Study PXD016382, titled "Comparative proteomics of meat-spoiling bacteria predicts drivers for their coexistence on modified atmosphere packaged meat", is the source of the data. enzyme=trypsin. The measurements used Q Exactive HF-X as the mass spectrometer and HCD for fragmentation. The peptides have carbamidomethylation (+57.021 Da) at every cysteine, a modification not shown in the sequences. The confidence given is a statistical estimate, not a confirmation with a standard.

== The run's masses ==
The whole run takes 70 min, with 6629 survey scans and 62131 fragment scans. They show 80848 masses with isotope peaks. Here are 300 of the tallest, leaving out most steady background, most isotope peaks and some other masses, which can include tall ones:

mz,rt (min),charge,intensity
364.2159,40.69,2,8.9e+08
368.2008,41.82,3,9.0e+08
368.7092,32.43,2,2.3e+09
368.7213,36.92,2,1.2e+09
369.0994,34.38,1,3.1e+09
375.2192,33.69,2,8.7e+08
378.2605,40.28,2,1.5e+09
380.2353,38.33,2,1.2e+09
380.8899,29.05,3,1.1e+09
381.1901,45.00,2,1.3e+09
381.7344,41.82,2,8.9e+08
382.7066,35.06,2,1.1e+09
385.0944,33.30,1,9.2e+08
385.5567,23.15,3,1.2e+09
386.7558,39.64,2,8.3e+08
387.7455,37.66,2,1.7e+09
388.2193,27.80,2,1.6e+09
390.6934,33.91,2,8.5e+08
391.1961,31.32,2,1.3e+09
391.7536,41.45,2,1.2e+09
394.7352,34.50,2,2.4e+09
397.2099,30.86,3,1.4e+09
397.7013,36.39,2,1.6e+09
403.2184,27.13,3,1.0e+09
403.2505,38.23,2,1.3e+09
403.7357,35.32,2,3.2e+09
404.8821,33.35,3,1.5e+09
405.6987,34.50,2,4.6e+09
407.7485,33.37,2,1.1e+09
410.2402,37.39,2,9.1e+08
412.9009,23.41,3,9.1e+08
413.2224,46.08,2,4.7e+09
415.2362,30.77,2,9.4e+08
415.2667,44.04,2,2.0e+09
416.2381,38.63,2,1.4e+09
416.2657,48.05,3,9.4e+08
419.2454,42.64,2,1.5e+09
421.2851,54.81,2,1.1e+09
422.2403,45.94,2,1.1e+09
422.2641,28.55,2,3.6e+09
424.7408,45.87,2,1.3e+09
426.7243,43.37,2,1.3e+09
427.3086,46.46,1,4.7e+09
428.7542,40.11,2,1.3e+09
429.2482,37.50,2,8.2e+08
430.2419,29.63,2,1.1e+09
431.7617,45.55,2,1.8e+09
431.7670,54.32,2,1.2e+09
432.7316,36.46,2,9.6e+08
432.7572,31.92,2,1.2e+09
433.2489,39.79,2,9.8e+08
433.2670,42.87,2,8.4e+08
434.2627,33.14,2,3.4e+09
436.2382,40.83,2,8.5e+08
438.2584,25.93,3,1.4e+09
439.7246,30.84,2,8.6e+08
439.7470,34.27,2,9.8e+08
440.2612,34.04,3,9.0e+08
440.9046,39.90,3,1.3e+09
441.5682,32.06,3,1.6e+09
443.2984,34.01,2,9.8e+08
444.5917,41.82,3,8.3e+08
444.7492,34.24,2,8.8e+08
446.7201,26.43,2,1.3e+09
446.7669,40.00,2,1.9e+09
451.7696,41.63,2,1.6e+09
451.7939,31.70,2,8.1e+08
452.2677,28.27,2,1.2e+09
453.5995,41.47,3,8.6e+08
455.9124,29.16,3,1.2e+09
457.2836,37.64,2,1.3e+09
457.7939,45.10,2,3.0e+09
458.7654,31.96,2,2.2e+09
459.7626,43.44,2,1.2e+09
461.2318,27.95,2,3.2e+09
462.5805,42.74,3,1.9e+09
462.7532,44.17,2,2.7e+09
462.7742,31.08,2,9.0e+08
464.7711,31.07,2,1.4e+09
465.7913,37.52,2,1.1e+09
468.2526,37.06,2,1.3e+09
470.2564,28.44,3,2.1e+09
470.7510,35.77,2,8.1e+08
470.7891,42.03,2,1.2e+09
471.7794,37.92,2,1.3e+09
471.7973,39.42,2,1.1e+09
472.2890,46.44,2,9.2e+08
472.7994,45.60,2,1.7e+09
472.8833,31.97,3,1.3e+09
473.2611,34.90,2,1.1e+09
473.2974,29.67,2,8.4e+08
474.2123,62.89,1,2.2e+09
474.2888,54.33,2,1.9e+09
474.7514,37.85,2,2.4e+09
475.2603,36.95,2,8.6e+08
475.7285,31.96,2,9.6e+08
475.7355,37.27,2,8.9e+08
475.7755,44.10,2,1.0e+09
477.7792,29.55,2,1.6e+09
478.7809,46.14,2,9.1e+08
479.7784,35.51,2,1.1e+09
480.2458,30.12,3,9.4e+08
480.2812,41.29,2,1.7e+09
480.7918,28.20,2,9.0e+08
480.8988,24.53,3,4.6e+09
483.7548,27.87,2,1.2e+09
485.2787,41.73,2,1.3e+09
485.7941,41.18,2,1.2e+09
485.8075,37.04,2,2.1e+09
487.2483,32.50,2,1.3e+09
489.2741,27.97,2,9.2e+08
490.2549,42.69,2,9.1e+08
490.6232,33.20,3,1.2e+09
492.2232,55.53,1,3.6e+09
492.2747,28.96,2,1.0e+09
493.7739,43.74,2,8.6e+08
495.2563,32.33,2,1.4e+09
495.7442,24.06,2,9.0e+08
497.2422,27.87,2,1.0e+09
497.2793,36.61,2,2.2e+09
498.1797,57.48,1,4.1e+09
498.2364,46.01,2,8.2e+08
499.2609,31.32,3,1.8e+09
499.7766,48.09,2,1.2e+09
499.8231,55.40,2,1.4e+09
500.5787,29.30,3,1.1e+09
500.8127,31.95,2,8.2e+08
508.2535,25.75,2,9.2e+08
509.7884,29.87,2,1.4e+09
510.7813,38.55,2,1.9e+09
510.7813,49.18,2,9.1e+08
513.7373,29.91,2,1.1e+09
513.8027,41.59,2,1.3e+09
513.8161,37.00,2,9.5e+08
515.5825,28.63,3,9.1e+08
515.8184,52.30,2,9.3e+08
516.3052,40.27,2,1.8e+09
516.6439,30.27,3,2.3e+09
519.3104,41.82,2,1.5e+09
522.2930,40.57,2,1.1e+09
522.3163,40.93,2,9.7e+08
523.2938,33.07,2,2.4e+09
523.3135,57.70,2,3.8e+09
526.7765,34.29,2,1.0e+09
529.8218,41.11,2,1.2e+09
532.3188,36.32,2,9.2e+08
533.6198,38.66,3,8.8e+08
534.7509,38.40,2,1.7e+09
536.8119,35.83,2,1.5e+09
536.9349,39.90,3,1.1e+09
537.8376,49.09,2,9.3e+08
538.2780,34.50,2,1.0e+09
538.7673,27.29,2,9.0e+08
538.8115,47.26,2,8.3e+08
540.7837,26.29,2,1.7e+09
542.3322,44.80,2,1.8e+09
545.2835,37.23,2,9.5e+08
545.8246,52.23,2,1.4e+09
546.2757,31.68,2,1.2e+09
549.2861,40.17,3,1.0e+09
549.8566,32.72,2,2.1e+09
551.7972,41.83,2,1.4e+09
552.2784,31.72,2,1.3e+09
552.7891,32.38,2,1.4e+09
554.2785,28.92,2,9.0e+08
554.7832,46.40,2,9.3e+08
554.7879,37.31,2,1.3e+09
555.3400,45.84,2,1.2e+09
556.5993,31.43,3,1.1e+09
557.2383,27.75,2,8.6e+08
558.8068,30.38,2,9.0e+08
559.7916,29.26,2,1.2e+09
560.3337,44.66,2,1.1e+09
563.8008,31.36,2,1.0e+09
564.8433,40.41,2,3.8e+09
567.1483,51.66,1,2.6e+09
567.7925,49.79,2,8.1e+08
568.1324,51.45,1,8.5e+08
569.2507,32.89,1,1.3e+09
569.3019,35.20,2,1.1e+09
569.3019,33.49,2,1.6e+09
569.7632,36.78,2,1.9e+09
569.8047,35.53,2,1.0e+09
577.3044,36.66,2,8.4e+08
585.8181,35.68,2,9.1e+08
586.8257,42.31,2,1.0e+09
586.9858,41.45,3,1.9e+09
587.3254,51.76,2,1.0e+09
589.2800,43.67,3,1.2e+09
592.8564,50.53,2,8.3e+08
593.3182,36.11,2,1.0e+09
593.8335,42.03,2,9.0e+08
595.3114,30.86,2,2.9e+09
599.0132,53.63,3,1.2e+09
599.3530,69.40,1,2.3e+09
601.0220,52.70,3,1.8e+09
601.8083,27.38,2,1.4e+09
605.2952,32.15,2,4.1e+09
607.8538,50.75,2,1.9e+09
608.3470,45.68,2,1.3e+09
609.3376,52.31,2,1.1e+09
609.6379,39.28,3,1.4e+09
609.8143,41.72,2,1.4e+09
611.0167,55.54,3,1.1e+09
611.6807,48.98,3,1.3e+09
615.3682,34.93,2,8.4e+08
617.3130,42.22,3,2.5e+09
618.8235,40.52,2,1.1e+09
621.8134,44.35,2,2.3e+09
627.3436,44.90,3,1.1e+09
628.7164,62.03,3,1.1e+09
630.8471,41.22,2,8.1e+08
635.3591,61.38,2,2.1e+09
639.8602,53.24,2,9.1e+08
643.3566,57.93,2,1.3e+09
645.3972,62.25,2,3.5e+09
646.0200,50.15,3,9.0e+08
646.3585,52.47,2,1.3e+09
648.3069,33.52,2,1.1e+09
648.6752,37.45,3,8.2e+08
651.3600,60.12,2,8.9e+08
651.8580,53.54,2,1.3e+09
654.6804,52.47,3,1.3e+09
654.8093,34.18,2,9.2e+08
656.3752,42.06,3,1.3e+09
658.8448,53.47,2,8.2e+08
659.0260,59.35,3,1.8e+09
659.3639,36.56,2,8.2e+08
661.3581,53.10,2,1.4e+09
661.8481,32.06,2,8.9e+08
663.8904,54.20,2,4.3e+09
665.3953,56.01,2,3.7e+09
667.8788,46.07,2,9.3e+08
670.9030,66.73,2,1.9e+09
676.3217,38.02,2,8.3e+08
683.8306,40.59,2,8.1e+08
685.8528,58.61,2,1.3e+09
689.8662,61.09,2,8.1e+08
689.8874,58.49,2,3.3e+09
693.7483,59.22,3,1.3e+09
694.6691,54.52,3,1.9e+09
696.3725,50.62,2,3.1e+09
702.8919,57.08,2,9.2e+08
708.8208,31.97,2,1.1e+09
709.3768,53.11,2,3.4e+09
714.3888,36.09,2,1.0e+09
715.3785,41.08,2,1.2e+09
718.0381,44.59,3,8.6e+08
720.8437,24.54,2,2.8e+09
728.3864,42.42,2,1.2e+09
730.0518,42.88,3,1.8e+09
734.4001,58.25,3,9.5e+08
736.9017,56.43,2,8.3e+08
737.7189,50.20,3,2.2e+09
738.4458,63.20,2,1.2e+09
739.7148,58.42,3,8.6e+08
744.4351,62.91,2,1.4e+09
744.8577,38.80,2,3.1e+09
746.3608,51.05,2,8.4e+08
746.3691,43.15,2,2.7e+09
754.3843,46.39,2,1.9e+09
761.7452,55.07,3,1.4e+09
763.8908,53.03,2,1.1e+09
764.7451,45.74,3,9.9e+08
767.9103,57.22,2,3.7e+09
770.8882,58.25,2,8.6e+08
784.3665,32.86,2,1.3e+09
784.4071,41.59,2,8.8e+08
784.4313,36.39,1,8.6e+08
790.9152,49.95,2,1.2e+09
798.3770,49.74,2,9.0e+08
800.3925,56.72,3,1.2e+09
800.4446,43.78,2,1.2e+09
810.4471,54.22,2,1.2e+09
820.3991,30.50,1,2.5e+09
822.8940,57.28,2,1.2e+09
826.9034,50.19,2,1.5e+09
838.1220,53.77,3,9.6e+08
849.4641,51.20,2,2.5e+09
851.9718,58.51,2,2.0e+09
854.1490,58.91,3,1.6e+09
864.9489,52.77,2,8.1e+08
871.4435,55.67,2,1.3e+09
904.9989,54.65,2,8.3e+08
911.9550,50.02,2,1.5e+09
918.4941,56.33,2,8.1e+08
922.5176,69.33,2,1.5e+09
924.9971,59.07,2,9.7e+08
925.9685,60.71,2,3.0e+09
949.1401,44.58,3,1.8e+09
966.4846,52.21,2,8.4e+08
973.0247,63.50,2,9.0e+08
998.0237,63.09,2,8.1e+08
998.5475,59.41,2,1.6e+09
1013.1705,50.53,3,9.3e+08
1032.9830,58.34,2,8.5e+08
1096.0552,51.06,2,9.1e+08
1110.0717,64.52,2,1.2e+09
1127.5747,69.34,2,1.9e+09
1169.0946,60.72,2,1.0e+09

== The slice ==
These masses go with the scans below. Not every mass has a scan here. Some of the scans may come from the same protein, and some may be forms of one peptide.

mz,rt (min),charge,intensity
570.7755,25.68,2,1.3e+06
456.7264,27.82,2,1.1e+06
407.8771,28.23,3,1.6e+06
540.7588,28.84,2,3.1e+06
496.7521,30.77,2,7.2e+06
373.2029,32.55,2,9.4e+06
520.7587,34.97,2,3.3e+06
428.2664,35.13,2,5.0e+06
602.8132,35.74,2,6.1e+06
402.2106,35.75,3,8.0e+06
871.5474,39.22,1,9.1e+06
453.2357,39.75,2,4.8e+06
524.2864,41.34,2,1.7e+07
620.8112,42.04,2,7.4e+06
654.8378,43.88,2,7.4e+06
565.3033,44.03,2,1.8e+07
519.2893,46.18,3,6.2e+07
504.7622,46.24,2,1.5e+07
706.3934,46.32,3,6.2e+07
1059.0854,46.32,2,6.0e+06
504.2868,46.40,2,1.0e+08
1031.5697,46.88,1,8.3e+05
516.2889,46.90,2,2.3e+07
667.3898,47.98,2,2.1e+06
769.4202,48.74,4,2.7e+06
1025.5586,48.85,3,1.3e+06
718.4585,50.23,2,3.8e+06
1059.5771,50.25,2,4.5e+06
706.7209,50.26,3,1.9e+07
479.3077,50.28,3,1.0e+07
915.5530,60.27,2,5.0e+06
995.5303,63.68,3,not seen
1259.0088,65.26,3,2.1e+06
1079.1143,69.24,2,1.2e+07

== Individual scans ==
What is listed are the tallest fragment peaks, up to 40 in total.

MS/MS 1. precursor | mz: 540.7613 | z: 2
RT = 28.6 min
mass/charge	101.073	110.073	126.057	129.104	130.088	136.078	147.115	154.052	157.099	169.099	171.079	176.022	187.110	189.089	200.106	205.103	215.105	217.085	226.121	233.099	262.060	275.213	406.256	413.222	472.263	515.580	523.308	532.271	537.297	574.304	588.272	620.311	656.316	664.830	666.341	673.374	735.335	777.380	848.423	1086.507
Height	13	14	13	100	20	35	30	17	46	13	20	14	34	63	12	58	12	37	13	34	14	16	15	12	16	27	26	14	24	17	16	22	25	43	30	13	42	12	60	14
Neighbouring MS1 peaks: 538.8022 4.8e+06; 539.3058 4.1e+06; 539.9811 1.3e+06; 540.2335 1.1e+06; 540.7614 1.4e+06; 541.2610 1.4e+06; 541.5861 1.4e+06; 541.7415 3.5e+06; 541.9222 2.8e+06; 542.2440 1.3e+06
Peak annotations: {"205.10": "a2+", "233.10": "b2+", "620.31": "y5+", "735.34": "y6+", "848.42": "y7+"}
Candidates:
1) TMIDSQTER, high, 90%

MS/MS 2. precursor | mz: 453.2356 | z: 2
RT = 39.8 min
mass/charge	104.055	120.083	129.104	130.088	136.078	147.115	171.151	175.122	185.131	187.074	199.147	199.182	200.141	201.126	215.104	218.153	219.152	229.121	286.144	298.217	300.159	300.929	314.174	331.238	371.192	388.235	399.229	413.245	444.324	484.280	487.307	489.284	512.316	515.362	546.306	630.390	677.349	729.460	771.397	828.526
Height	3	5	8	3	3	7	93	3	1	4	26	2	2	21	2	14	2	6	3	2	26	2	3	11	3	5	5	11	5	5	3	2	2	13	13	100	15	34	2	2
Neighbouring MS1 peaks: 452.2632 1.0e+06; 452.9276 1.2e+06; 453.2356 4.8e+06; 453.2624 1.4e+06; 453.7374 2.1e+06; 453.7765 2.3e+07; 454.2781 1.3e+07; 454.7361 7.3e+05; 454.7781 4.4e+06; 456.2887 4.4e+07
Peak annotations: {"104.06": "imm. M", "175.12": "y1+", "201.13": "a2+", "229.12": "b2+", "489.28": "y5+", "546.31": "y6+", "677.35": "y7+"}
Candidates:
1) DIMGGSGLR, moderate, 80%

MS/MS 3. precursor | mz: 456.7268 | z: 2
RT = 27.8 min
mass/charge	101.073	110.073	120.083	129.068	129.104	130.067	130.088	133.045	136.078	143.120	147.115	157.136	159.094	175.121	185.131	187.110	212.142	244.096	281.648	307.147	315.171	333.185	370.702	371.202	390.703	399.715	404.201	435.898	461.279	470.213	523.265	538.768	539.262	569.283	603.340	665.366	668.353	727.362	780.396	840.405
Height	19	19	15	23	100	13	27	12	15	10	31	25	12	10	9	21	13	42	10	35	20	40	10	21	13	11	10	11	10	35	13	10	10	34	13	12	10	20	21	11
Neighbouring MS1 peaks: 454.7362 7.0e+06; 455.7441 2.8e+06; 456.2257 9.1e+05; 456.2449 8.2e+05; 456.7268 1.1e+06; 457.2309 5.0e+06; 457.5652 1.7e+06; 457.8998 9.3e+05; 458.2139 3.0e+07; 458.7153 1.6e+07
Peak annotations: {"101.07": "a2+", "129.07": "b2+", "129.10": "y1-H2O+", "130.09": "y1-NH3+", "133.05": "imm. C(cam)", "136.08": "imm. Y", "147.12": "y1+", "244.10": "b3+", "307.15": "y2+", "470.21": "y3+", "569.28": "y4+", "668.35": "y5+", "840.41": "y7+"}
Candidates:
1) AGDVVYCK with an M+1 precursor, very high, 99%

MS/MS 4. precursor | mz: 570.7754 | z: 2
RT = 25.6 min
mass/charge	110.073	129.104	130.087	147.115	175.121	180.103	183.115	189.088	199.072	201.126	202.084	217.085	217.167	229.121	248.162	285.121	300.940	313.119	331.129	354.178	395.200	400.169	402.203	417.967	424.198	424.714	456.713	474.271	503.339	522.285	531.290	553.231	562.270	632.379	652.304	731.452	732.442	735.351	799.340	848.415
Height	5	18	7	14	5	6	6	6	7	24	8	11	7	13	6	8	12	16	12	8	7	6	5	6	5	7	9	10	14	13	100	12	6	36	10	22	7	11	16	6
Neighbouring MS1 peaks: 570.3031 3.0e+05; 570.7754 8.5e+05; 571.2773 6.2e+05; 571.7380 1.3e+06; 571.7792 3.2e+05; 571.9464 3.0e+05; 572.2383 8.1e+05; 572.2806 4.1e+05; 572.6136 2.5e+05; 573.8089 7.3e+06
Peak annotations: {"129.10": "y1-H2O+", "130.09": "y1-NH3+", "147.12": "y1+", "201.13": "a2+", "229.12": "b2+", "248.16": "y2+", "395.20": "y3+", "400.17": "y6++", "424.71": "y7-CH4SO++", "456.71": "y7++", "562.27": "precursor-NH3++", "652.30": "y5+", "799.34": "y6+"}
Candidates:
1) EVIM[+15.9949]EQM[+15.9949]TK, very high, 99%

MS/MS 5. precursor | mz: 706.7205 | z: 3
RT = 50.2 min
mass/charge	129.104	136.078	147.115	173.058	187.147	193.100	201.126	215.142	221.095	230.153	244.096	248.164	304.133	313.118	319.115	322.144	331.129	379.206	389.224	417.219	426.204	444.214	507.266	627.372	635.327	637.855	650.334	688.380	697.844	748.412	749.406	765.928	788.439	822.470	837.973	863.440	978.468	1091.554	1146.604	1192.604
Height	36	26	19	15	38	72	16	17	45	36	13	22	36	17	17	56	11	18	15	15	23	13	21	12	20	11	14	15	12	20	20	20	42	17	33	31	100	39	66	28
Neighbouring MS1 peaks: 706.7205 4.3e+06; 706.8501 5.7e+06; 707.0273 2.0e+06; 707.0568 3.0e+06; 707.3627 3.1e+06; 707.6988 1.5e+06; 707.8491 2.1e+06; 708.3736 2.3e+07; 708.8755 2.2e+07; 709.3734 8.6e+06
Peak annotations: {"173.06": "b2+", "244.10": "b3+", "313.12": "b4-H2O+", "331.13": "b4+", "426.20": "b5-H2O+", "444.21": "b5+", "637.86": "y11++", "650.33": "y5+", "688.38": "y12++", "749.41": "y6+", "788.44": "y14++", "837.97": "y15++", "1146.60": "y10+"}
Candidates:
1) N[+0.9840]GASLVTVTKPNSVVAEQFR, very high, 98%

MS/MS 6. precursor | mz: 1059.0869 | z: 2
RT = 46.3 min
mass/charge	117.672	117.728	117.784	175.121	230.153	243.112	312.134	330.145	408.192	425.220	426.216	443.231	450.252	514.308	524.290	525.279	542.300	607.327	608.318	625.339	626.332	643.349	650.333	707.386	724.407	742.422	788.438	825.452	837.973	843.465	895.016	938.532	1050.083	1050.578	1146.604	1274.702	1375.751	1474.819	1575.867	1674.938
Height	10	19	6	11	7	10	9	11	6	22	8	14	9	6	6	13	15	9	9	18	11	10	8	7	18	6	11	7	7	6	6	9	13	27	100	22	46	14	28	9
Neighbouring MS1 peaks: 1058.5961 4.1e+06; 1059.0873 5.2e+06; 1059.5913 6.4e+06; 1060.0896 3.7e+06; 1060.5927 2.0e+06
Against scan 5, this peptide measures about 0.98 Da lighter. Recurring here: that scan's y5+, y10+, y14++ and y15++. Shifted by that mass: that scan's b3+ to 243.11, b4+ to 330.15, b5+ to 443.23.
Peak annotations: {"175.12": "y1+", "230.15": "TK internal", "243.11": "b3+", "312.13": "b4-H2O+", "330.15": "b4+", "425.22": "b5-H2O+", "443.23": "b5+", "450.25": "y3+", "514.31": "a6+", "524.29": "b6-H2O+", "525.28": "b6-NH3+", "542.30": "b6+", "625.34": "b7-H2O+", "643.35": "b7+", "650.33": "y5+", "724.41": "b8-H2O+", "742.42": "b8+", "788.44": "y14++", "825.45": "b9-H2O+", "837.97": "y15++", "843.47": "b9+", "1050.08": "precursor-H2O++", "1050.58": "precursor-NH3++", "1146.60": "y10+", "1274.70": "y11+", "1375.75": "y12+", "1474.82": "y13+", "1575.87": "y14+", "1674.94": "y15+"}
Candidates:
1) NGASLVTVTKPNSVVAEQFR, very high, 99%

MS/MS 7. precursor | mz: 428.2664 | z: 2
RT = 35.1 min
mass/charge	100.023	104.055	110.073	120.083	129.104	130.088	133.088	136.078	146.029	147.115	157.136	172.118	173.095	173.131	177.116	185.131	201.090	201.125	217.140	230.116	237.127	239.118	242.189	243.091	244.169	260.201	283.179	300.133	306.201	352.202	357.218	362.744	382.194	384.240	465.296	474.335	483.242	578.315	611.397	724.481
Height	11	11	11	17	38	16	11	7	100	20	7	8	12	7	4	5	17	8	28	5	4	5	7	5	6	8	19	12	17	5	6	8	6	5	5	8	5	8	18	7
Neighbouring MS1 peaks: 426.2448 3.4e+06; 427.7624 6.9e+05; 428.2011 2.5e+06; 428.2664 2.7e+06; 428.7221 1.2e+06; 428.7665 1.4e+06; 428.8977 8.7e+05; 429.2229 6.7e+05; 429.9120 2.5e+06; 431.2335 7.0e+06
Peak annotations: {"104.06": "imm. M", "110.07": "imm. H", "129.10": "y1-H2O+", "130.09": "y1-NH3+", "147.12": "y1+", "217.14": "a2+", "242.19": "y2-H2O+", "260.20": "y2+", "306.20": "y5++", "352.20": "LHT internal", "362.74": "y6++", "382.19": "b3+", "474.34": "y4+", "483.24": "b4+", "578.32": "b5-H2O+", "611.40": "y5+", "724.48": "y6+"}
Candidates:
1) MLHTIIK, very high, 99%

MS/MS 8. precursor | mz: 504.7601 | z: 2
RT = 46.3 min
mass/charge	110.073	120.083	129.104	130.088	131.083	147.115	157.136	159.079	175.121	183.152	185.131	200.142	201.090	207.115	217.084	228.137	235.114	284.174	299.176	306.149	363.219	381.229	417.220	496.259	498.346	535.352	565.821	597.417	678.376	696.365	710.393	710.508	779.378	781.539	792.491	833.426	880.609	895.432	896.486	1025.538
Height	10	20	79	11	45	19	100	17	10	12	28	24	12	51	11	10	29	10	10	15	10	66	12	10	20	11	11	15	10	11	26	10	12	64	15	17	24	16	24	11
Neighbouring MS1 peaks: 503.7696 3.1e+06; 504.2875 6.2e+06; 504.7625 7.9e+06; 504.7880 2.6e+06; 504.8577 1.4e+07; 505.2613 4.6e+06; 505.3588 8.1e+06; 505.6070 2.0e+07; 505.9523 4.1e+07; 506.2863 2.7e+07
Peak annotations: {"130.09": "y1-NH3+", "147.12": "y1+", "678.38": "y6+", "895.43": "y8+"}
Candidates:
1) LGCGLMVMK, high, 90%

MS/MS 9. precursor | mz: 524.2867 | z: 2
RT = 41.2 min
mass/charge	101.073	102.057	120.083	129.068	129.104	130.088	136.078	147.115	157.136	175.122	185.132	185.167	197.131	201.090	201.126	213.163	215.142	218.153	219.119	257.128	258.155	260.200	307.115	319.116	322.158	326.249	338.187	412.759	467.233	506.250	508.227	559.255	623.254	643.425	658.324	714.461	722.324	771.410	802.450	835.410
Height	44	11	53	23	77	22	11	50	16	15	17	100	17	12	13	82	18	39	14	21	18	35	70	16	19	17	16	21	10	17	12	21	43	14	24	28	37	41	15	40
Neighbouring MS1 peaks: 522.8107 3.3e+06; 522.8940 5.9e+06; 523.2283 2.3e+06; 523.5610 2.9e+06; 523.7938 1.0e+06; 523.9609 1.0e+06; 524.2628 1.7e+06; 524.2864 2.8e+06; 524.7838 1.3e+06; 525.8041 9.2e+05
Peak annotations: {"175.12": "y1+", "185.17": "a2+", "213.16": "b2+", "322.16": "y2+", "326.25": "b3+", "508.23": "y4+", "559.26": "y5-CH4SO+", "623.25": "y5+", "658.32": "y6-CH4SO+", "722.32": "y6+", "771.41": "y7-CH4SO+", "835.41": "y7+"}
Candidates:
1) VLLVDADM[+15.9949]R, very high, 99%

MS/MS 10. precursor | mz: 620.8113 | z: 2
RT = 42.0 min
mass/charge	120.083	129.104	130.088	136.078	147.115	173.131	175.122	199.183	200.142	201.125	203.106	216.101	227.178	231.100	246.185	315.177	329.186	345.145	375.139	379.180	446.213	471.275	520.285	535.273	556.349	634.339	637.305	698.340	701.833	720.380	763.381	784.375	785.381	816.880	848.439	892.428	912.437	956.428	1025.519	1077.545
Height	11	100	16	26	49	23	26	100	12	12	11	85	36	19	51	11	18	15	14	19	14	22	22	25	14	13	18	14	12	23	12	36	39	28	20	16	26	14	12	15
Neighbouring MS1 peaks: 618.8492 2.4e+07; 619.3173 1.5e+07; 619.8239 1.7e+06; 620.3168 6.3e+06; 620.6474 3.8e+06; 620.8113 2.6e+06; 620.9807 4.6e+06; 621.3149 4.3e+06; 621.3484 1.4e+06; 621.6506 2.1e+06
Peak annotations: {"120.08": "imm. F", "175.12": "y1+", "216.10": "b2+", "329.19": "b3+", "637.31": "y5+", "720.38": "y6-CH4SO+", "784.38": "y6+", "848.44": "y7-CH4SO+", "912.44": "y7+", "1025.52": "y8+"}
Candidates:
1) TNIQFSM[+15.9949]IDR, very high, 99%

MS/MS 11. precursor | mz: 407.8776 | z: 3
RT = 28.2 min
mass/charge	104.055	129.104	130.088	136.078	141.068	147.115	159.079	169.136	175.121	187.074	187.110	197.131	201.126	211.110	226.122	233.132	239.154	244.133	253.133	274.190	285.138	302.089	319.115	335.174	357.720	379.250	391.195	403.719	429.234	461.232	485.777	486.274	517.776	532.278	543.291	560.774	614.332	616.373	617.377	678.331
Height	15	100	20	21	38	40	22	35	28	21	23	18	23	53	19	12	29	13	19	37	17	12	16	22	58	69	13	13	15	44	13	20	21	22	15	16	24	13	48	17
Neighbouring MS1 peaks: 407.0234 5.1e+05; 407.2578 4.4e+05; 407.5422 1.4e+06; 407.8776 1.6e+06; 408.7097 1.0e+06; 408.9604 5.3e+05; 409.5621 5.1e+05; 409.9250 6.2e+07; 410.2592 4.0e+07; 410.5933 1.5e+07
Peak annotations: {"104.06": "imm. M", "159.08": "a2+", "175.12": "y1+", "187.07": "b2+", "403.72": "y6++", "429.23": "y7-CH4SO++", "461.23": "y7++", "485.78": "y8-CH4SO++", "486.27": "y8-CH4SO++ 13C", "517.78": "y8++", "614.33": "y5-CH4SO+", "678.33": "y5+"}
Candidates:
1) ADIDKNM[+15.9949]LER with an M+1 precursor, very high, 99%

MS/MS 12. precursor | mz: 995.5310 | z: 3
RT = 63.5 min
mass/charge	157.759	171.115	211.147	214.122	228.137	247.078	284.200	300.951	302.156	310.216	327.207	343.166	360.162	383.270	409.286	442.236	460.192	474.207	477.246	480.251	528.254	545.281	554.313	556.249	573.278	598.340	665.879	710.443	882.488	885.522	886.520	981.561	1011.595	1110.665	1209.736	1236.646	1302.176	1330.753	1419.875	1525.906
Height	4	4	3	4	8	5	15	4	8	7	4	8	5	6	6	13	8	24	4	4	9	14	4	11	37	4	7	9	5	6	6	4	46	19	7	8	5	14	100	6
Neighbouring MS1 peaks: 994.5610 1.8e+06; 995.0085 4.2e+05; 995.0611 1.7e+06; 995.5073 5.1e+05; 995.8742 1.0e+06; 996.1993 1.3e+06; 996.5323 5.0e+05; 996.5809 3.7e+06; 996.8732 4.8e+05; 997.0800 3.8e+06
Peak annotations: {"171.12": "b2+", "284.20": "b3+", "383.27": "b4+", "665.88": "y12++", "1330.75": "y12+"}
Candidates:
1) GLLVMGPDCGTGIINGVPMAFTNIVRPGK, low, 60%

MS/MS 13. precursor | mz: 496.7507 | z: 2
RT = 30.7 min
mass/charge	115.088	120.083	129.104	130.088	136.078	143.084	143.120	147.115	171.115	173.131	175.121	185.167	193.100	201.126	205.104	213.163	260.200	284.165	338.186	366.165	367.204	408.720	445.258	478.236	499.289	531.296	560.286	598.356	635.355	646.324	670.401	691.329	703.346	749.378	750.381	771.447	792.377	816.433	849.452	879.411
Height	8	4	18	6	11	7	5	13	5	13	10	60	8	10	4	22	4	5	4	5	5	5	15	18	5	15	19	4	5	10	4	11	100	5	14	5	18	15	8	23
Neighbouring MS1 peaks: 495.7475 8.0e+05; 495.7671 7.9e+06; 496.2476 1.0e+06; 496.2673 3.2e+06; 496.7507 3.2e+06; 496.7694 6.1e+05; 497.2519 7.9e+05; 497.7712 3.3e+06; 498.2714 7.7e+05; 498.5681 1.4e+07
Peak annotations: {"173.13": "a2+", "175.12": "y1+", "201.13": "b2+", "284.17": "b3-H2O+", "445.26": "y4+", "560.29": "y5+", "691.33": "y6+", "792.38": "y7+", "879.41": "y8+"}
Candidates:
1) ISTMDGVNR, very high, 99%

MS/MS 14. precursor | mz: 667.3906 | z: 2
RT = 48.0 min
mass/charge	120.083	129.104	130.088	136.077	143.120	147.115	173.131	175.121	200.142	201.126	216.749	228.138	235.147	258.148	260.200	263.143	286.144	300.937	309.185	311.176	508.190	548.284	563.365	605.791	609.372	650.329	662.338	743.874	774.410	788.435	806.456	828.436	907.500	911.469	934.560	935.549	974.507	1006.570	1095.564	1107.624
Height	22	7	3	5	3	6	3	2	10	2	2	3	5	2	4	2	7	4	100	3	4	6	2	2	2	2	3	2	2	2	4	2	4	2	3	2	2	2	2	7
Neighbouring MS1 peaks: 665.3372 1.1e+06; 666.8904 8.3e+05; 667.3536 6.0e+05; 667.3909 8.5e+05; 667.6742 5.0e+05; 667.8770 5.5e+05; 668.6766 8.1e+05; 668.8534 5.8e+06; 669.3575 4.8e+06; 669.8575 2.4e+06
Peak annotations: {"120.08": "imm. F", "129.10": "y1-H2O+", "130.09": "y1-NH3+", "147.12": "y1+", "258.15": "a3+", "260.20": "y2+", "286.14": "b3+", "563.37": "y5+", "609.37": "y11++", "788.44": "y7-H2O+", "806.46": "y7+", "974.51": "b9+"}
Candidates:
1) DGLIKQDGFVLK with an M+1 precursor, very high, 99%

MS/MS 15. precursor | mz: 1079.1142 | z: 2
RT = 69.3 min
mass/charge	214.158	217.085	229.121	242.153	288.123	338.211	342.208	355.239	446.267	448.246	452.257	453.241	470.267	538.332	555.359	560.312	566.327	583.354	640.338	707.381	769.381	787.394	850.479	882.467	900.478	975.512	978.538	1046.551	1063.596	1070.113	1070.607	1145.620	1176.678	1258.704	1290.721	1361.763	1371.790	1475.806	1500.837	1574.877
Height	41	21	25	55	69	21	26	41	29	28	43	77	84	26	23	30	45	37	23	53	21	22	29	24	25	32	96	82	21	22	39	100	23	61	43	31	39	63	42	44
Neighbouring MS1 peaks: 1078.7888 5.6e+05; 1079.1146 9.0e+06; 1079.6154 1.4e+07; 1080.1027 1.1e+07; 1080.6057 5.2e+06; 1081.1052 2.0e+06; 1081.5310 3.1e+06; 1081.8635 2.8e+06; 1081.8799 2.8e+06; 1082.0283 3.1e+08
Peak annotations: {"214.16": "a2+", "229.12": "LD internal", "242.15": "b2+", "338.21": "b3-NH3+", "342.21": "LLD internal", "355.24": "b3+", "446.27": "y4+", "452.26": "b4-H2O+", "453.24": "b4-NH3+", "470.27": "b4+", "555.36": "a5+", "560.31": "y5+", "566.33": "b5-NH3+", "583.35": "b5+", "707.38": "y6+", "850.48": "b8-NH3+", "978.54": "y9+", "1063.60": "b10-NH3+", "1070.11": "precursor-H2O++", "1070.61": "precursor-NH3++", "1176.68": "y11+", "1290.72": "y12+", "1361.76": "y13+", "1475.81": "y14+", "1574.88": "y15+"}
Candidates:
1) QLLDIVNANVVGTIFNGLEK, very high, 99%

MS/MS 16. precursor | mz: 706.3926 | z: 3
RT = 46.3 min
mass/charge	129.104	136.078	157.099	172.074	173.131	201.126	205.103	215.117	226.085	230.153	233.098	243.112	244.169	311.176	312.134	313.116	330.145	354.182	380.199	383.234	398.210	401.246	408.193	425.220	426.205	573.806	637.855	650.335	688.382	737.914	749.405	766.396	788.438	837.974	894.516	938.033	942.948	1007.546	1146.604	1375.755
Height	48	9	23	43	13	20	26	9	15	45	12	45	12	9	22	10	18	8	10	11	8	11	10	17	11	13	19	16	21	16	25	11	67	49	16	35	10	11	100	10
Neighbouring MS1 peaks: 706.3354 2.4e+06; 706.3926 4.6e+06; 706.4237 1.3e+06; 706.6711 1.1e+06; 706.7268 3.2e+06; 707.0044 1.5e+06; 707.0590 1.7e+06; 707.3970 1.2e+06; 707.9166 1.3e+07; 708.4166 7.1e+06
Same neutral mass as scan 6, at another charge and at about the same time. Shared peaks include that scan's b3+, b4+, y5+, y10+, y12+, y14++ and y15++.
Peak annotations: {"172.07": "b2+", "173.13": "SL-CO internal", "201.13": "SL internal", "215.12": "a3+", "226.09": "b3-NH3+", "230.15": "TK internal", "243.11": "b3+", "312.13": "b4-H2O+", "313.12": "b4-NH3+", "330.15": "b4+", "398.21": "PNSV internal", "401.25": "SLVT internal", "425.22": "b5-H2O+", "426.21": "b5-NH3+", "573.81": "y10++", "637.86": "y11++", "650.34": "y5+", "688.38": "y12++", "737.91": "y13++", "749.41": "y6+", "788.44": "y14++", "837.97": "y15++", "894.52": "y16++", "938.03": "y17++", "1146.60": "y10+", "1375.76": "y12+"}
Candidates:
1) NGASLVTVTKPNSVVAEQFR, very high, 99%

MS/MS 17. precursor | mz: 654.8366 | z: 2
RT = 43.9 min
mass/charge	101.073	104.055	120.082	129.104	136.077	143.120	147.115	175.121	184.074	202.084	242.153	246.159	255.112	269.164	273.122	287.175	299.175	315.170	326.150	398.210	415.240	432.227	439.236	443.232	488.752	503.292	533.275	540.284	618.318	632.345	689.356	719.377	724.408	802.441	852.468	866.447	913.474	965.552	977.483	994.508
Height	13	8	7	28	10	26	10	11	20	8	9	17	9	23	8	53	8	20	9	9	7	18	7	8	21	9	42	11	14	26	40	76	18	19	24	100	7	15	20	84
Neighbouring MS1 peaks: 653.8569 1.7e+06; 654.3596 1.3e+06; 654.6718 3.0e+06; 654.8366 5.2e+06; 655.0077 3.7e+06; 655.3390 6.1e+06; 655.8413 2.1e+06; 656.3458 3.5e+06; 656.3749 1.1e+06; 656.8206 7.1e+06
Peak annotations: {"101.07": "imm. Q", "120.08": "imm. F", "175.12": "y1+", "184.07": "b3-H2O+", "202.08": "b3+", "242.15": "IQ internal", "246.16": "y2+", "287.18": "a4+", "299.18": "GIQ internal", "315.17": "b4+", "432.23": "y4+", "443.23": "b5+", "488.75": "y9-H2O++", "533.28": "y5+", "632.35": "y6+", "719.38": "y7+", "866.45": "y8+", "977.48": "y9-NH3+", "994.51": "y9+"}
Candidates:
1) GSGIQFSVTGEAR, high, 90%
Another precursor seems to contribute: MKNNVAM[+15.9949]LNQLADENIK, charge 3, m/z 654.67; its peaks: y1+ 147.12, y4+ 503.29, y5+ 618.32, y6+ 689.36, y7+ 802.44

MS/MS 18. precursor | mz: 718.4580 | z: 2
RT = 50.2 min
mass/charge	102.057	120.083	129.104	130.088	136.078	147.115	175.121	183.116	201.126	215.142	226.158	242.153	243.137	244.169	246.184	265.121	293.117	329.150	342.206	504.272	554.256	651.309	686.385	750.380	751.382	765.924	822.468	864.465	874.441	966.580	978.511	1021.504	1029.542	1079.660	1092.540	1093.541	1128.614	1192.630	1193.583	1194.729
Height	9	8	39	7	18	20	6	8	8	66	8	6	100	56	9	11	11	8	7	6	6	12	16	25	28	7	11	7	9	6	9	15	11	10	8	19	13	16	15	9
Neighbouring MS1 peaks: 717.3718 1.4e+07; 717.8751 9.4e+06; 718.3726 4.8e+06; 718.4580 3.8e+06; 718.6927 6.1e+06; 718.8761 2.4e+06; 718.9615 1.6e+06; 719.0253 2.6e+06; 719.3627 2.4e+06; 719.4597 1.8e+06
Peak annotations: {"102.06": "imm. E", "129.10": "y1-H2O+", "130.09": "y1-NH3+", "147.12": "y1+", "226.16": "y2-H2O+", "244.17": "y2+", "966.58": "b10+", "1079.66": "b11+", "1194.73": "y12+"}
Candidates:
1) KISAGPGEIILIPK, high, 90%
Another precursor seems to contribute: IEVDNIVM[+15.9949]EEVK, charge 2, m/z 717.37; its peaks: b2+ 243.14, y2+ 246.18, b3+ 342.21, y4+ 504.27, y5+ 651.31, y6+ 750.38, y9+ 1092.54

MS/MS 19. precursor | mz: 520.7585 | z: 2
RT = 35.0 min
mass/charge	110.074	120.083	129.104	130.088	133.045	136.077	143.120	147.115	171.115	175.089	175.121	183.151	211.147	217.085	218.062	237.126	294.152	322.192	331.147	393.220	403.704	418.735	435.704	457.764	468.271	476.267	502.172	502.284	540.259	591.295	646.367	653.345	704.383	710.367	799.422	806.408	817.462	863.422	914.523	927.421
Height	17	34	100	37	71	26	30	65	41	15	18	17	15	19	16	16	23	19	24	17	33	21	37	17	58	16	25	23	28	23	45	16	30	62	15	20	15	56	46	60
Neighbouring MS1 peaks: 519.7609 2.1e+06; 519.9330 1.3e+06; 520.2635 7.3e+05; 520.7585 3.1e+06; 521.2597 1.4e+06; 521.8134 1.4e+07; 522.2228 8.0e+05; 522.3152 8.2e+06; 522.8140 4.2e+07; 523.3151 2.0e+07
Compared with scan 8, the neutral mass is about 32.00 Da heavier. The peaks in common include scan 8's y1+. Moved by the same mass: that scan's y6+ to 710.37, y8+ to 927.42.
Peak annotations: {"129.10": "y1-H2O+", "130.09": "y1-NH3+", "133.05": "imm. C(cam)", "143.12": "a2+", "147.12": "y1+", "171.12": "b2+", "294.15": "y2+", "331.15": "b3+", "393.22": "y3+", "403.70": "y7-CH4SO++", "435.70": "y7++", "540.26": "y4+", "646.37": "y6-CH4SO+", "653.35": "y5+", "710.37": "y6+", "863.42": "y8-CH4SO+", "927.42": "y8+"}
Candidates:
1) LGCGLM[+15.9949]VM[+15.9949]K, very high, 99%

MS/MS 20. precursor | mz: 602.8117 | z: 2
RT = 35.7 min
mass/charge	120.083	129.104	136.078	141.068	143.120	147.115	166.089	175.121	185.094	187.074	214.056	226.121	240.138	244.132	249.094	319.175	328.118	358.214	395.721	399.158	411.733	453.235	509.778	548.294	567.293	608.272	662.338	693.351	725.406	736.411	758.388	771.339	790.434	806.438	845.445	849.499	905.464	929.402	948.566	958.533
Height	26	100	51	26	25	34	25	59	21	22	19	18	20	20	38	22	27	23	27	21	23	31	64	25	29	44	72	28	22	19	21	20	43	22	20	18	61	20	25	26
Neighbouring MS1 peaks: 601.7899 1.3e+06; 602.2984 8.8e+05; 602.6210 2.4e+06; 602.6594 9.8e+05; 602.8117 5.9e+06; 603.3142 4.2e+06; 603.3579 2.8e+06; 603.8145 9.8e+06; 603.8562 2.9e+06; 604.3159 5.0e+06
Peak annotations: {"175.12": "y1+", "187.07": "b2+", "395.72": "y6++", "453.24": "y7++", "509.78": "y8++", "548.29": "y4+", "567.29": "y9++", "662.34": "y5+", "771.34": "b7-NH3+", "790.43": "y6+", "905.46": "y7+"}
Candidates:
1) ADIDKNMLER, very high, 99%

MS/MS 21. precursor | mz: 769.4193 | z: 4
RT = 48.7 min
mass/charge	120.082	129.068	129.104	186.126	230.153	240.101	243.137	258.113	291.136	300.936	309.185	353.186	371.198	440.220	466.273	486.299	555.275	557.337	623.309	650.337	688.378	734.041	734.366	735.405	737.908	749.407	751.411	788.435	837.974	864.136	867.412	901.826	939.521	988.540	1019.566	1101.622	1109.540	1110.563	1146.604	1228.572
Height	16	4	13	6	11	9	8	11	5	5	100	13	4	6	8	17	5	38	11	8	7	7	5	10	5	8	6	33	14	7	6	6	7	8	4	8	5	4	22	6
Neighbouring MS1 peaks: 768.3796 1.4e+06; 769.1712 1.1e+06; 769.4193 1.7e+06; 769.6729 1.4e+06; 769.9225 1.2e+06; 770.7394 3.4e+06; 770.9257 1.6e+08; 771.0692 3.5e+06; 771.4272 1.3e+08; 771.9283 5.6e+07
Peak annotations: {"120.08": "imm. F", "240.10": "b2-H2O+", "258.11": "b2+", "353.19": "b3-H2O+", "371.20": "b3+", "466.27": "b4-H2O+", "650.34": "y5+", "688.38": "y12++", "737.91": "y13++", "749.41": "y6+", "788.44": "y14++", "837.97": "y15++", "864.14": "y24+++", "901.83": "y25+++", "939.52": "y26+++", "1110.56": "b10-H2O+", "1146.60": "y10+"}
Candidates:
1) EQLIESQKN[+0.9840]GASLVTVTKPNSVVAEQFR with an M+1 precursor, high, 85%

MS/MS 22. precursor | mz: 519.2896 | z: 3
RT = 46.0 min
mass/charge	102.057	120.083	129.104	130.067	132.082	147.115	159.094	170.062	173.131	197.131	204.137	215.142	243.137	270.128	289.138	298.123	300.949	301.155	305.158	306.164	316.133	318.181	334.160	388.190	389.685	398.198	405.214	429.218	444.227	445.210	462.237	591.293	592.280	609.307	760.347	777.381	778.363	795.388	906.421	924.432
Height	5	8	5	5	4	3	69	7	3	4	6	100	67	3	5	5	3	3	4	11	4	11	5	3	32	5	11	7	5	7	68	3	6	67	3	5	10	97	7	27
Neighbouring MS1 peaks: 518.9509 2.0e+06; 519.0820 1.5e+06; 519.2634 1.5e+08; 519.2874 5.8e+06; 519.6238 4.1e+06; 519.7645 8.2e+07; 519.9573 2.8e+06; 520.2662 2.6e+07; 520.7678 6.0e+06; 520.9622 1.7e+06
Peak annotations: {"130.07": "y2-NH3++", "147.12": "y1+", "173.13": "a2+"}
Candidates:
1) LSNHEGLTTLLTEK, low, 60%

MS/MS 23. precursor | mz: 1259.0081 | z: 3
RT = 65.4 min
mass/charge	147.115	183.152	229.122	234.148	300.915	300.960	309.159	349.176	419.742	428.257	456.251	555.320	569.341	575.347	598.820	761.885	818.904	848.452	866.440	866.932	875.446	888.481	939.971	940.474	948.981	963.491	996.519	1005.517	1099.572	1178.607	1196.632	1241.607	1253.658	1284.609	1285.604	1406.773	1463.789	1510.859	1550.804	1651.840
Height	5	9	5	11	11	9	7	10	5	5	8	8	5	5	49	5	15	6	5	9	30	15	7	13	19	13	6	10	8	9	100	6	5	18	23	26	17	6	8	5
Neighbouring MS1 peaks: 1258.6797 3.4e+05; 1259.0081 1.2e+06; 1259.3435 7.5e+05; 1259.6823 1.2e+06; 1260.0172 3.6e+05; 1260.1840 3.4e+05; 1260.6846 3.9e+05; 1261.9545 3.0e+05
Peak annotations: {"147.12": "y1+", "229.12": "b2+", "234.15": "y2+", "309.16": "PPN internal", "349.18": "y3+", "575.35": "y5+", "598.82": "y11++", "761.89": "b14++", "818.90": "b15++", "866.44": "b16-H2O++", "866.93": "b16-NH3++", "875.45": "b16++", "888.48": "y8+", "939.97": "b17-H2O++", "940.47": "b17-NH3++", "948.98": "b17++", "996.52": "b18-H2O++", "1005.52": "b18++", "1099.57": "y10+", "1178.61": "b11+", "1196.63": "y11+", "1406.77": "y13+", "1463.79": "y14+", "1550.80": "y15+"}
Candidates:
1) EVVLGDVVHETNTENLFILTSGPIPPNPSELLDSK with an M+1 precursor, very high, 99%

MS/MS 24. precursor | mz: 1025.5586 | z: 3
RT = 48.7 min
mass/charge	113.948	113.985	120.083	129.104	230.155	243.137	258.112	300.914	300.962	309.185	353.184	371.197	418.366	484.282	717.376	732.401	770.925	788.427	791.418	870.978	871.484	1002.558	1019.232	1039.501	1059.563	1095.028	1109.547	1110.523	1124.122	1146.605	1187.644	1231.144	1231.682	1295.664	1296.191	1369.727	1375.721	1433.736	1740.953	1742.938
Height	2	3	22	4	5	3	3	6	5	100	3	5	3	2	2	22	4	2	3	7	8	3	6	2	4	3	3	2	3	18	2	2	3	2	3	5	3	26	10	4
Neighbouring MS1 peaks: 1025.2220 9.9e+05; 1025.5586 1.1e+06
Peak annotations: {"120.08": "imm. F", "258.11": "b2+", "353.18": "b3-H2O+", "371.20": "b3+", "484.28": "b4+", "788.43": "y14++", "791.42": "b15-H2O++", "1059.56": "y20++", "1110.52": "b10-H2O+", "1146.61": "y10+", "1187.64": "y22++", "1231.14": "y23++", "1295.66": "y24++", "1375.72": "y12+"}
Candidates:
1) EQLIESQKN[+0.9840]GASLVTVTKPNSVVAEQFR with an M+1 precursor, high, 90%

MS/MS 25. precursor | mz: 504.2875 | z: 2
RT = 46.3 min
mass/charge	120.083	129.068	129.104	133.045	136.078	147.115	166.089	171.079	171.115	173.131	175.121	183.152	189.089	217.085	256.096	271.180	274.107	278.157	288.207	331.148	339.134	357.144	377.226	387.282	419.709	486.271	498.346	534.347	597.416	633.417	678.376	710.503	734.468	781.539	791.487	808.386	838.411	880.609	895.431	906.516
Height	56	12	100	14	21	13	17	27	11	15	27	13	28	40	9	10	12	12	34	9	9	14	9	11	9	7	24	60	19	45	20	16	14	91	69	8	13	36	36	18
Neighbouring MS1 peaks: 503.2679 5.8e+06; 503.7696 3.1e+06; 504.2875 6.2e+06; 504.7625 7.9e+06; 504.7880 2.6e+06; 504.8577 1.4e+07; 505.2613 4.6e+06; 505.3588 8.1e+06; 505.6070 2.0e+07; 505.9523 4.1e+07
Peak annotations: {"120.08": "imm. F", "175.12": "y1+", "189.09": "a2+", "217.09": "b2+", "256.10": "b3-H2O+", "271.18": "y2-NH3+", "274.11": "b3+", "288.21": "y2+", "357.14": "b4-H2O+", "534.35": "y4+", "633.42": "y5+", "734.47": "y6+", "791.49": "y7+", "906.52": "y8+"}
Candidates:
1) TDGTVFVIR, very high, 99%
Another precursor seems to contribute: LGCGLMVMK, charge 2, m/z 504.76; its peaks: y1+ 147.12, b2+ 171.12, y2+ 278.16, b3+ 331.15, y3+ 377.23, y6+ 678.38, y7+ 838.41, y8+ 895.43

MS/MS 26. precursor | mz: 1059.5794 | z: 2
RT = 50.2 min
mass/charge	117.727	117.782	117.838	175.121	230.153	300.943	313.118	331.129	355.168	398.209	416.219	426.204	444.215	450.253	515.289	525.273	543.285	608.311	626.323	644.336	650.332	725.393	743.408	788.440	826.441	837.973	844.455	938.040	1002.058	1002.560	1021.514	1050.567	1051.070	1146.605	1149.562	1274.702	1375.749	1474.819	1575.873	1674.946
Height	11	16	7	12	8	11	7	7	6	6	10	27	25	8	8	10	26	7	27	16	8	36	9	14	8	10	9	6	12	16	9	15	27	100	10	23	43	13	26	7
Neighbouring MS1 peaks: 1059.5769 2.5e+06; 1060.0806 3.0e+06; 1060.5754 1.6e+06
Same neutral mass as scan 5, in a different charge state and at about the same time. Recurring here: scan 5's b4+, b5+, y5+, y10+, y14++ and y15++.
Peak annotations: {"175.12": "y1+", "230.15": "TK internal", "313.12": "b4-H2O+", "331.13": "b4+", "398.21": "PNSV internal", "416.22": "a5+", "426.20": "b5-H2O+", "444.22": "b5+", "450.25": "y3+", "515.29": "a6+", "525.27": "b6-H2O+", "543.29": "b6+", "626.32": "b7-H2O+", "644.34": "b7+", "650.33": "y5+", "725.39": "b8-H2O+", "743.41": "b8+", "788.44": "y14++", "826.44": "b9-H2O+", "837.97": "y15++", "844.46": "b9+", "938.04": "y17++", "1002.06": "y19++", "1002.56": "y19++ 13C", "1050.57": "precursor-H2O++", "1051.07": "precursor-NH3++", "1146.61": "y10+", "1274.70": "y11+", "1375.75": "y12+", "1474.82": "y13+", "1575.87": "y14+", "1674.95": "y15+"}
Candidates:
1) N[+0.9840]GASLVTVTKPNSVVAEQFR, very high, 99%

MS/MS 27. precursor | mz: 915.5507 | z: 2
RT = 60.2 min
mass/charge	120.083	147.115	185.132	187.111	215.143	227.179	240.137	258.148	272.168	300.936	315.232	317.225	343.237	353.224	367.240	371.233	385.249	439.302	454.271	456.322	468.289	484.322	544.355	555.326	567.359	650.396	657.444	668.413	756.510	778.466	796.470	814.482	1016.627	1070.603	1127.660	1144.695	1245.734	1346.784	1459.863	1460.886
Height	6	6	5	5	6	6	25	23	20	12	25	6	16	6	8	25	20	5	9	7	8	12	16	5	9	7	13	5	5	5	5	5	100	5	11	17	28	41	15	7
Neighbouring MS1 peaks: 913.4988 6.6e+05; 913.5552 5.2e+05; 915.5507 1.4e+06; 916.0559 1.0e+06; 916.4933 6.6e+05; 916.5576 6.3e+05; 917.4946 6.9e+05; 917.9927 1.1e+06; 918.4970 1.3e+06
Peak annotations: {"147.12": "y1+", "185.13": "AL internal", "187.11": "b2+", "215.14": "LT internal", "227.18": "LL internal", "240.14": "b3-H2O+", "258.15": "b3+", "317.23": "y3+", "343.24": "a4+", "353.22": "b4-H2O+", "371.23": "b4+", "385.25": "SALL internal", "456.32": "a5+", "484.32": "b5+", "544.36": "y5+", "567.36": "b6-H2O+", "657.44": "y6+", "668.41": "b7-H2O+", "756.51": "y7+", "778.47": "y14-NH3++", "796.47": "b8-H2O+", "814.48": "b8+", "1016.63": "y9+", "1127.66": "y10-NH3+", "1144.70": "y10+", "1245.73": "y11+", "1346.78": "y12+", "1459.86": "y13+"}
Candidates:
1) VSALLTTQPYVINLGLK, very high, 99%

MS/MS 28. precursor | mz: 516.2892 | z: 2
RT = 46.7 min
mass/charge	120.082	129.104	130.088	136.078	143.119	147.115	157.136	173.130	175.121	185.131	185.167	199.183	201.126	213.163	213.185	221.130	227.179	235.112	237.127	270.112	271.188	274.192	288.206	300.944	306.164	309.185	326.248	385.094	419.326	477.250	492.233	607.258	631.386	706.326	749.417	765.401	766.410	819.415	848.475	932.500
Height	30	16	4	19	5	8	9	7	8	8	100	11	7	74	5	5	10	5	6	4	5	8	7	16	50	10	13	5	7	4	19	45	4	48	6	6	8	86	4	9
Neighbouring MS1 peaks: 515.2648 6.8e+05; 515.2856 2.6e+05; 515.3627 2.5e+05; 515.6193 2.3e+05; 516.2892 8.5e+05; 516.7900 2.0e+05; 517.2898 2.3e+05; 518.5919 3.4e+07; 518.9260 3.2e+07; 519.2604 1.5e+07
Relative to scan 9, this peptide measures about 15.99 Da lighter. The peaks in common include scan 9's b2+, b3+ and y1+. Shifted by that mass: that scan's y2+ to 306.16, y4+ to 492.23, y5+ to 607.26, y6+ to 706.33, y7+ to 819.42.
Peak annotations: {"175.12": "y1+", "185.17": "a2+", "199.18": "LL-CO internal", "213.16": "b2+", "227.18": "LL internal", "306.16": "y2+", "326.25": "b3+", "492.23": "y4+", "607.26": "y5+", "706.33": "y6+", "819.42": "y7+", "932.50": "y8+"}
Candidates:
1) VLLVDADMR, very high, 99%

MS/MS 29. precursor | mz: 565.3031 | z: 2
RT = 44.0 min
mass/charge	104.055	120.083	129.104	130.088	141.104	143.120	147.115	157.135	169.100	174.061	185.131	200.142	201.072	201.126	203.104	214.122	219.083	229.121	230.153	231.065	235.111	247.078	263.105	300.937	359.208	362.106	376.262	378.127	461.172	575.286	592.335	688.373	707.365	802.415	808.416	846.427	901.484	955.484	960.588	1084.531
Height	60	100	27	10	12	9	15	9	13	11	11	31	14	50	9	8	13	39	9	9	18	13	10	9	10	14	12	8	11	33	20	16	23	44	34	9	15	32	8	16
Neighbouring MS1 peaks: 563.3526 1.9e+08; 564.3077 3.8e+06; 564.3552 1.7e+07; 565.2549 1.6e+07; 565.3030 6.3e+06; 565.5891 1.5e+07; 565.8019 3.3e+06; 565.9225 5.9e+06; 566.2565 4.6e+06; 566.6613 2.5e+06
Peak annotations: {"201.13": "a2+", "229.12": "b2+", "359.21": "y3+", "575.29": "y5+", "688.37": "y6+", "802.42": "y7+", "901.48": "y8+", "955.48": "b9+"}
Candidates:
1) DLVNLSESPR, very high, 99%
Another precursor seems to contribute: MDDFTEFTDSETKK, charge 3, m/z 565.26; its peaks: y1+ 147.12, b2+ 247.08, b3+ 362.11, y3+ 376.26, y5+ 592.34, y6+ 707.37, y7+ 808.42, y9+ 1084.53

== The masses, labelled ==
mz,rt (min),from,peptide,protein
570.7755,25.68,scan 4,EVIM[+15.9949]EQM[+15.9949]TK,Cupin domain-containing protein (A0AAW9JML8)
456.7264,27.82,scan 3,AGDVVYCK with an M+1 precursor,Cupin domain-containing protein (A0AAW9JML8)
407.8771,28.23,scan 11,ADIDKNM[+15.9949]LER with an M+1 precursor,Cupin domain-containing protein (A0AAW9JML8)
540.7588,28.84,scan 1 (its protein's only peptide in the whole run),TMIDSQTER,Endonuclease MutS2 (A0AAW9JXK9) (rests on one peptide)
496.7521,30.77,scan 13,ISTMDGVNR,fdrA
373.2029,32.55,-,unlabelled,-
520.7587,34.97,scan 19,LGCGLM[+15.9949]VM[+15.9949]K,Cupin domain-containing protein (A0AAW9JML8)
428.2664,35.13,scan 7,MLHTIIK,fdrA
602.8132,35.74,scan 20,ADIDKNMLER,Cupin domain-containing protein (A0AAW9JML8)
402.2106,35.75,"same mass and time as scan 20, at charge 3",ADIDKNMLER,Cupin domain-containing protein (A0AAW9JML8)
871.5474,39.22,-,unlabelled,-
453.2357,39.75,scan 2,DIMGGSGLR (uncertain),"fdrA, if the peptide is right"
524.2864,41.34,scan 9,VLLVDADM[+15.9949]R,Tyrosine-protein kinase CpsD (A0AAW9K4L9)
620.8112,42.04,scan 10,TNIQFSM[+15.9949]IDR,Tyrosine-protein kinase CpsD (A0AAW9K4L9)
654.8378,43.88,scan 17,GSGIQFSVTGEAR,Cupin domain-containing protein (A0AAW9JML8)
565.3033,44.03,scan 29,DLVNLSESPR,Cupin domain-containing protein (A0AAW9JML8)
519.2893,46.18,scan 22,LSNHEGLTTLLTEK (uncertain),"Tyrosine-protein kinase CpsD (A0AAW9K4L9), if the peptide is right"
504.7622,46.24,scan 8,LGCGLMVMK,Cupin domain-containing protein (A0AAW9JML8)
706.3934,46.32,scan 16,NGASLVTVTKPNSVVAEQFR,Tyrosine-protein kinase CpsD (A0AAW9K4L9)
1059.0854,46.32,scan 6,NGASLVTVTKPNSVVAEQFR,Tyrosine-protein kinase CpsD (A0AAW9K4L9)
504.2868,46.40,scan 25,TDGTVFVIR,Tyrosine-protein kinase CpsD (A0AAW9K4L9)
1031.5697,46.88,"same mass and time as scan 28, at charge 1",VLLVDADMR,Tyrosine-protein kinase CpsD (A0AAW9K4L9)
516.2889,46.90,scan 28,VLLVDADMR,Tyrosine-protein kinase CpsD (A0AAW9K4L9)
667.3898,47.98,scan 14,DGLIKQDGFVLK with an M+1 precursor,fdrA
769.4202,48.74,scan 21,EQLIESQKN[+0.9840]GASLVTVTKPNSVVAEQFR with an M+1 precursor,Tyrosine-protein kinase CpsD (A0AAW9K4L9)
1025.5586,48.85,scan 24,EQLIESQKN[+0.9840]GASLVTVTKPNSVVAEQFR with an M+1 precursor,Tyrosine-protein kinase CpsD (A0AAW9K4L9)
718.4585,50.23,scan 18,KISAGPGEIILIPK,Cupin domain-containing protein (A0AAW9JML8)
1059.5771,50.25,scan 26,N[+0.9840]GASLVTVTKPNSVVAEQFR,Tyrosine-protein kinase CpsD (A0AAW9K4L9)
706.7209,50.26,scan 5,N[+0.9840]GASLVTVTKPNSVVAEQFR,Tyrosine-protein kinase CpsD (A0AAW9K4L9)
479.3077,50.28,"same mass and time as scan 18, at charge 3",KISAGPGEIILIPK,Cupin domain-containing protein (A0AAW9JML8)
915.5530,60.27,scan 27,VSALLTTQPYVINLGLK,fdrA
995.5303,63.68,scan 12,GLLVMGPDCGTGIINGVPMAFTNIVRPGK (uncertain),"fdrA, if the peptide is right"
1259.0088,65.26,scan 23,EVVLGDVVHETNTENLFILTSGPIPPNPSELLDSK with an M+1 precursor,Tyrosine-protein kinase CpsD (A0AAW9K4L9)
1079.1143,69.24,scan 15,QLLDIVNANVVGTIFNGLEK,Tyrosine-protein kinase CpsD (A0AAW9K4L9)

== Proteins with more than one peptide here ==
- Scans 3, 4, 8, 11, 17, 18, 19, 20 and 29: 7 peptides of Cupin domain-containing protein (RAK27_04110, A0AAW9JML8). These scans cover residues 2-11, 15-23, 57-83 and 112-138 of its 151 residues.
- Scans 5, 6, 9, 10, 15, 16, 21, 23, 24, 25, 26 and 28: 7 peptides of Tyrosine-protein kinase CpsD (RAK27_08225, A0AAW9K4L9). These scans cover residues 9-36, 40-49, 83-91, 115-149, 185-193 and 207-226 of its 241 residues. Scan 22 may belong here too.
- Scans 7, 13, 14 and 27: 4 peptides of Acyl-CoA synthetase FdrA (fdrA, A0AAW9K6I9). These scans cover residues 1-7, 24-32, 363-374 and 528-544 of its 585 residues. Scans 2 and 12 may belong here too.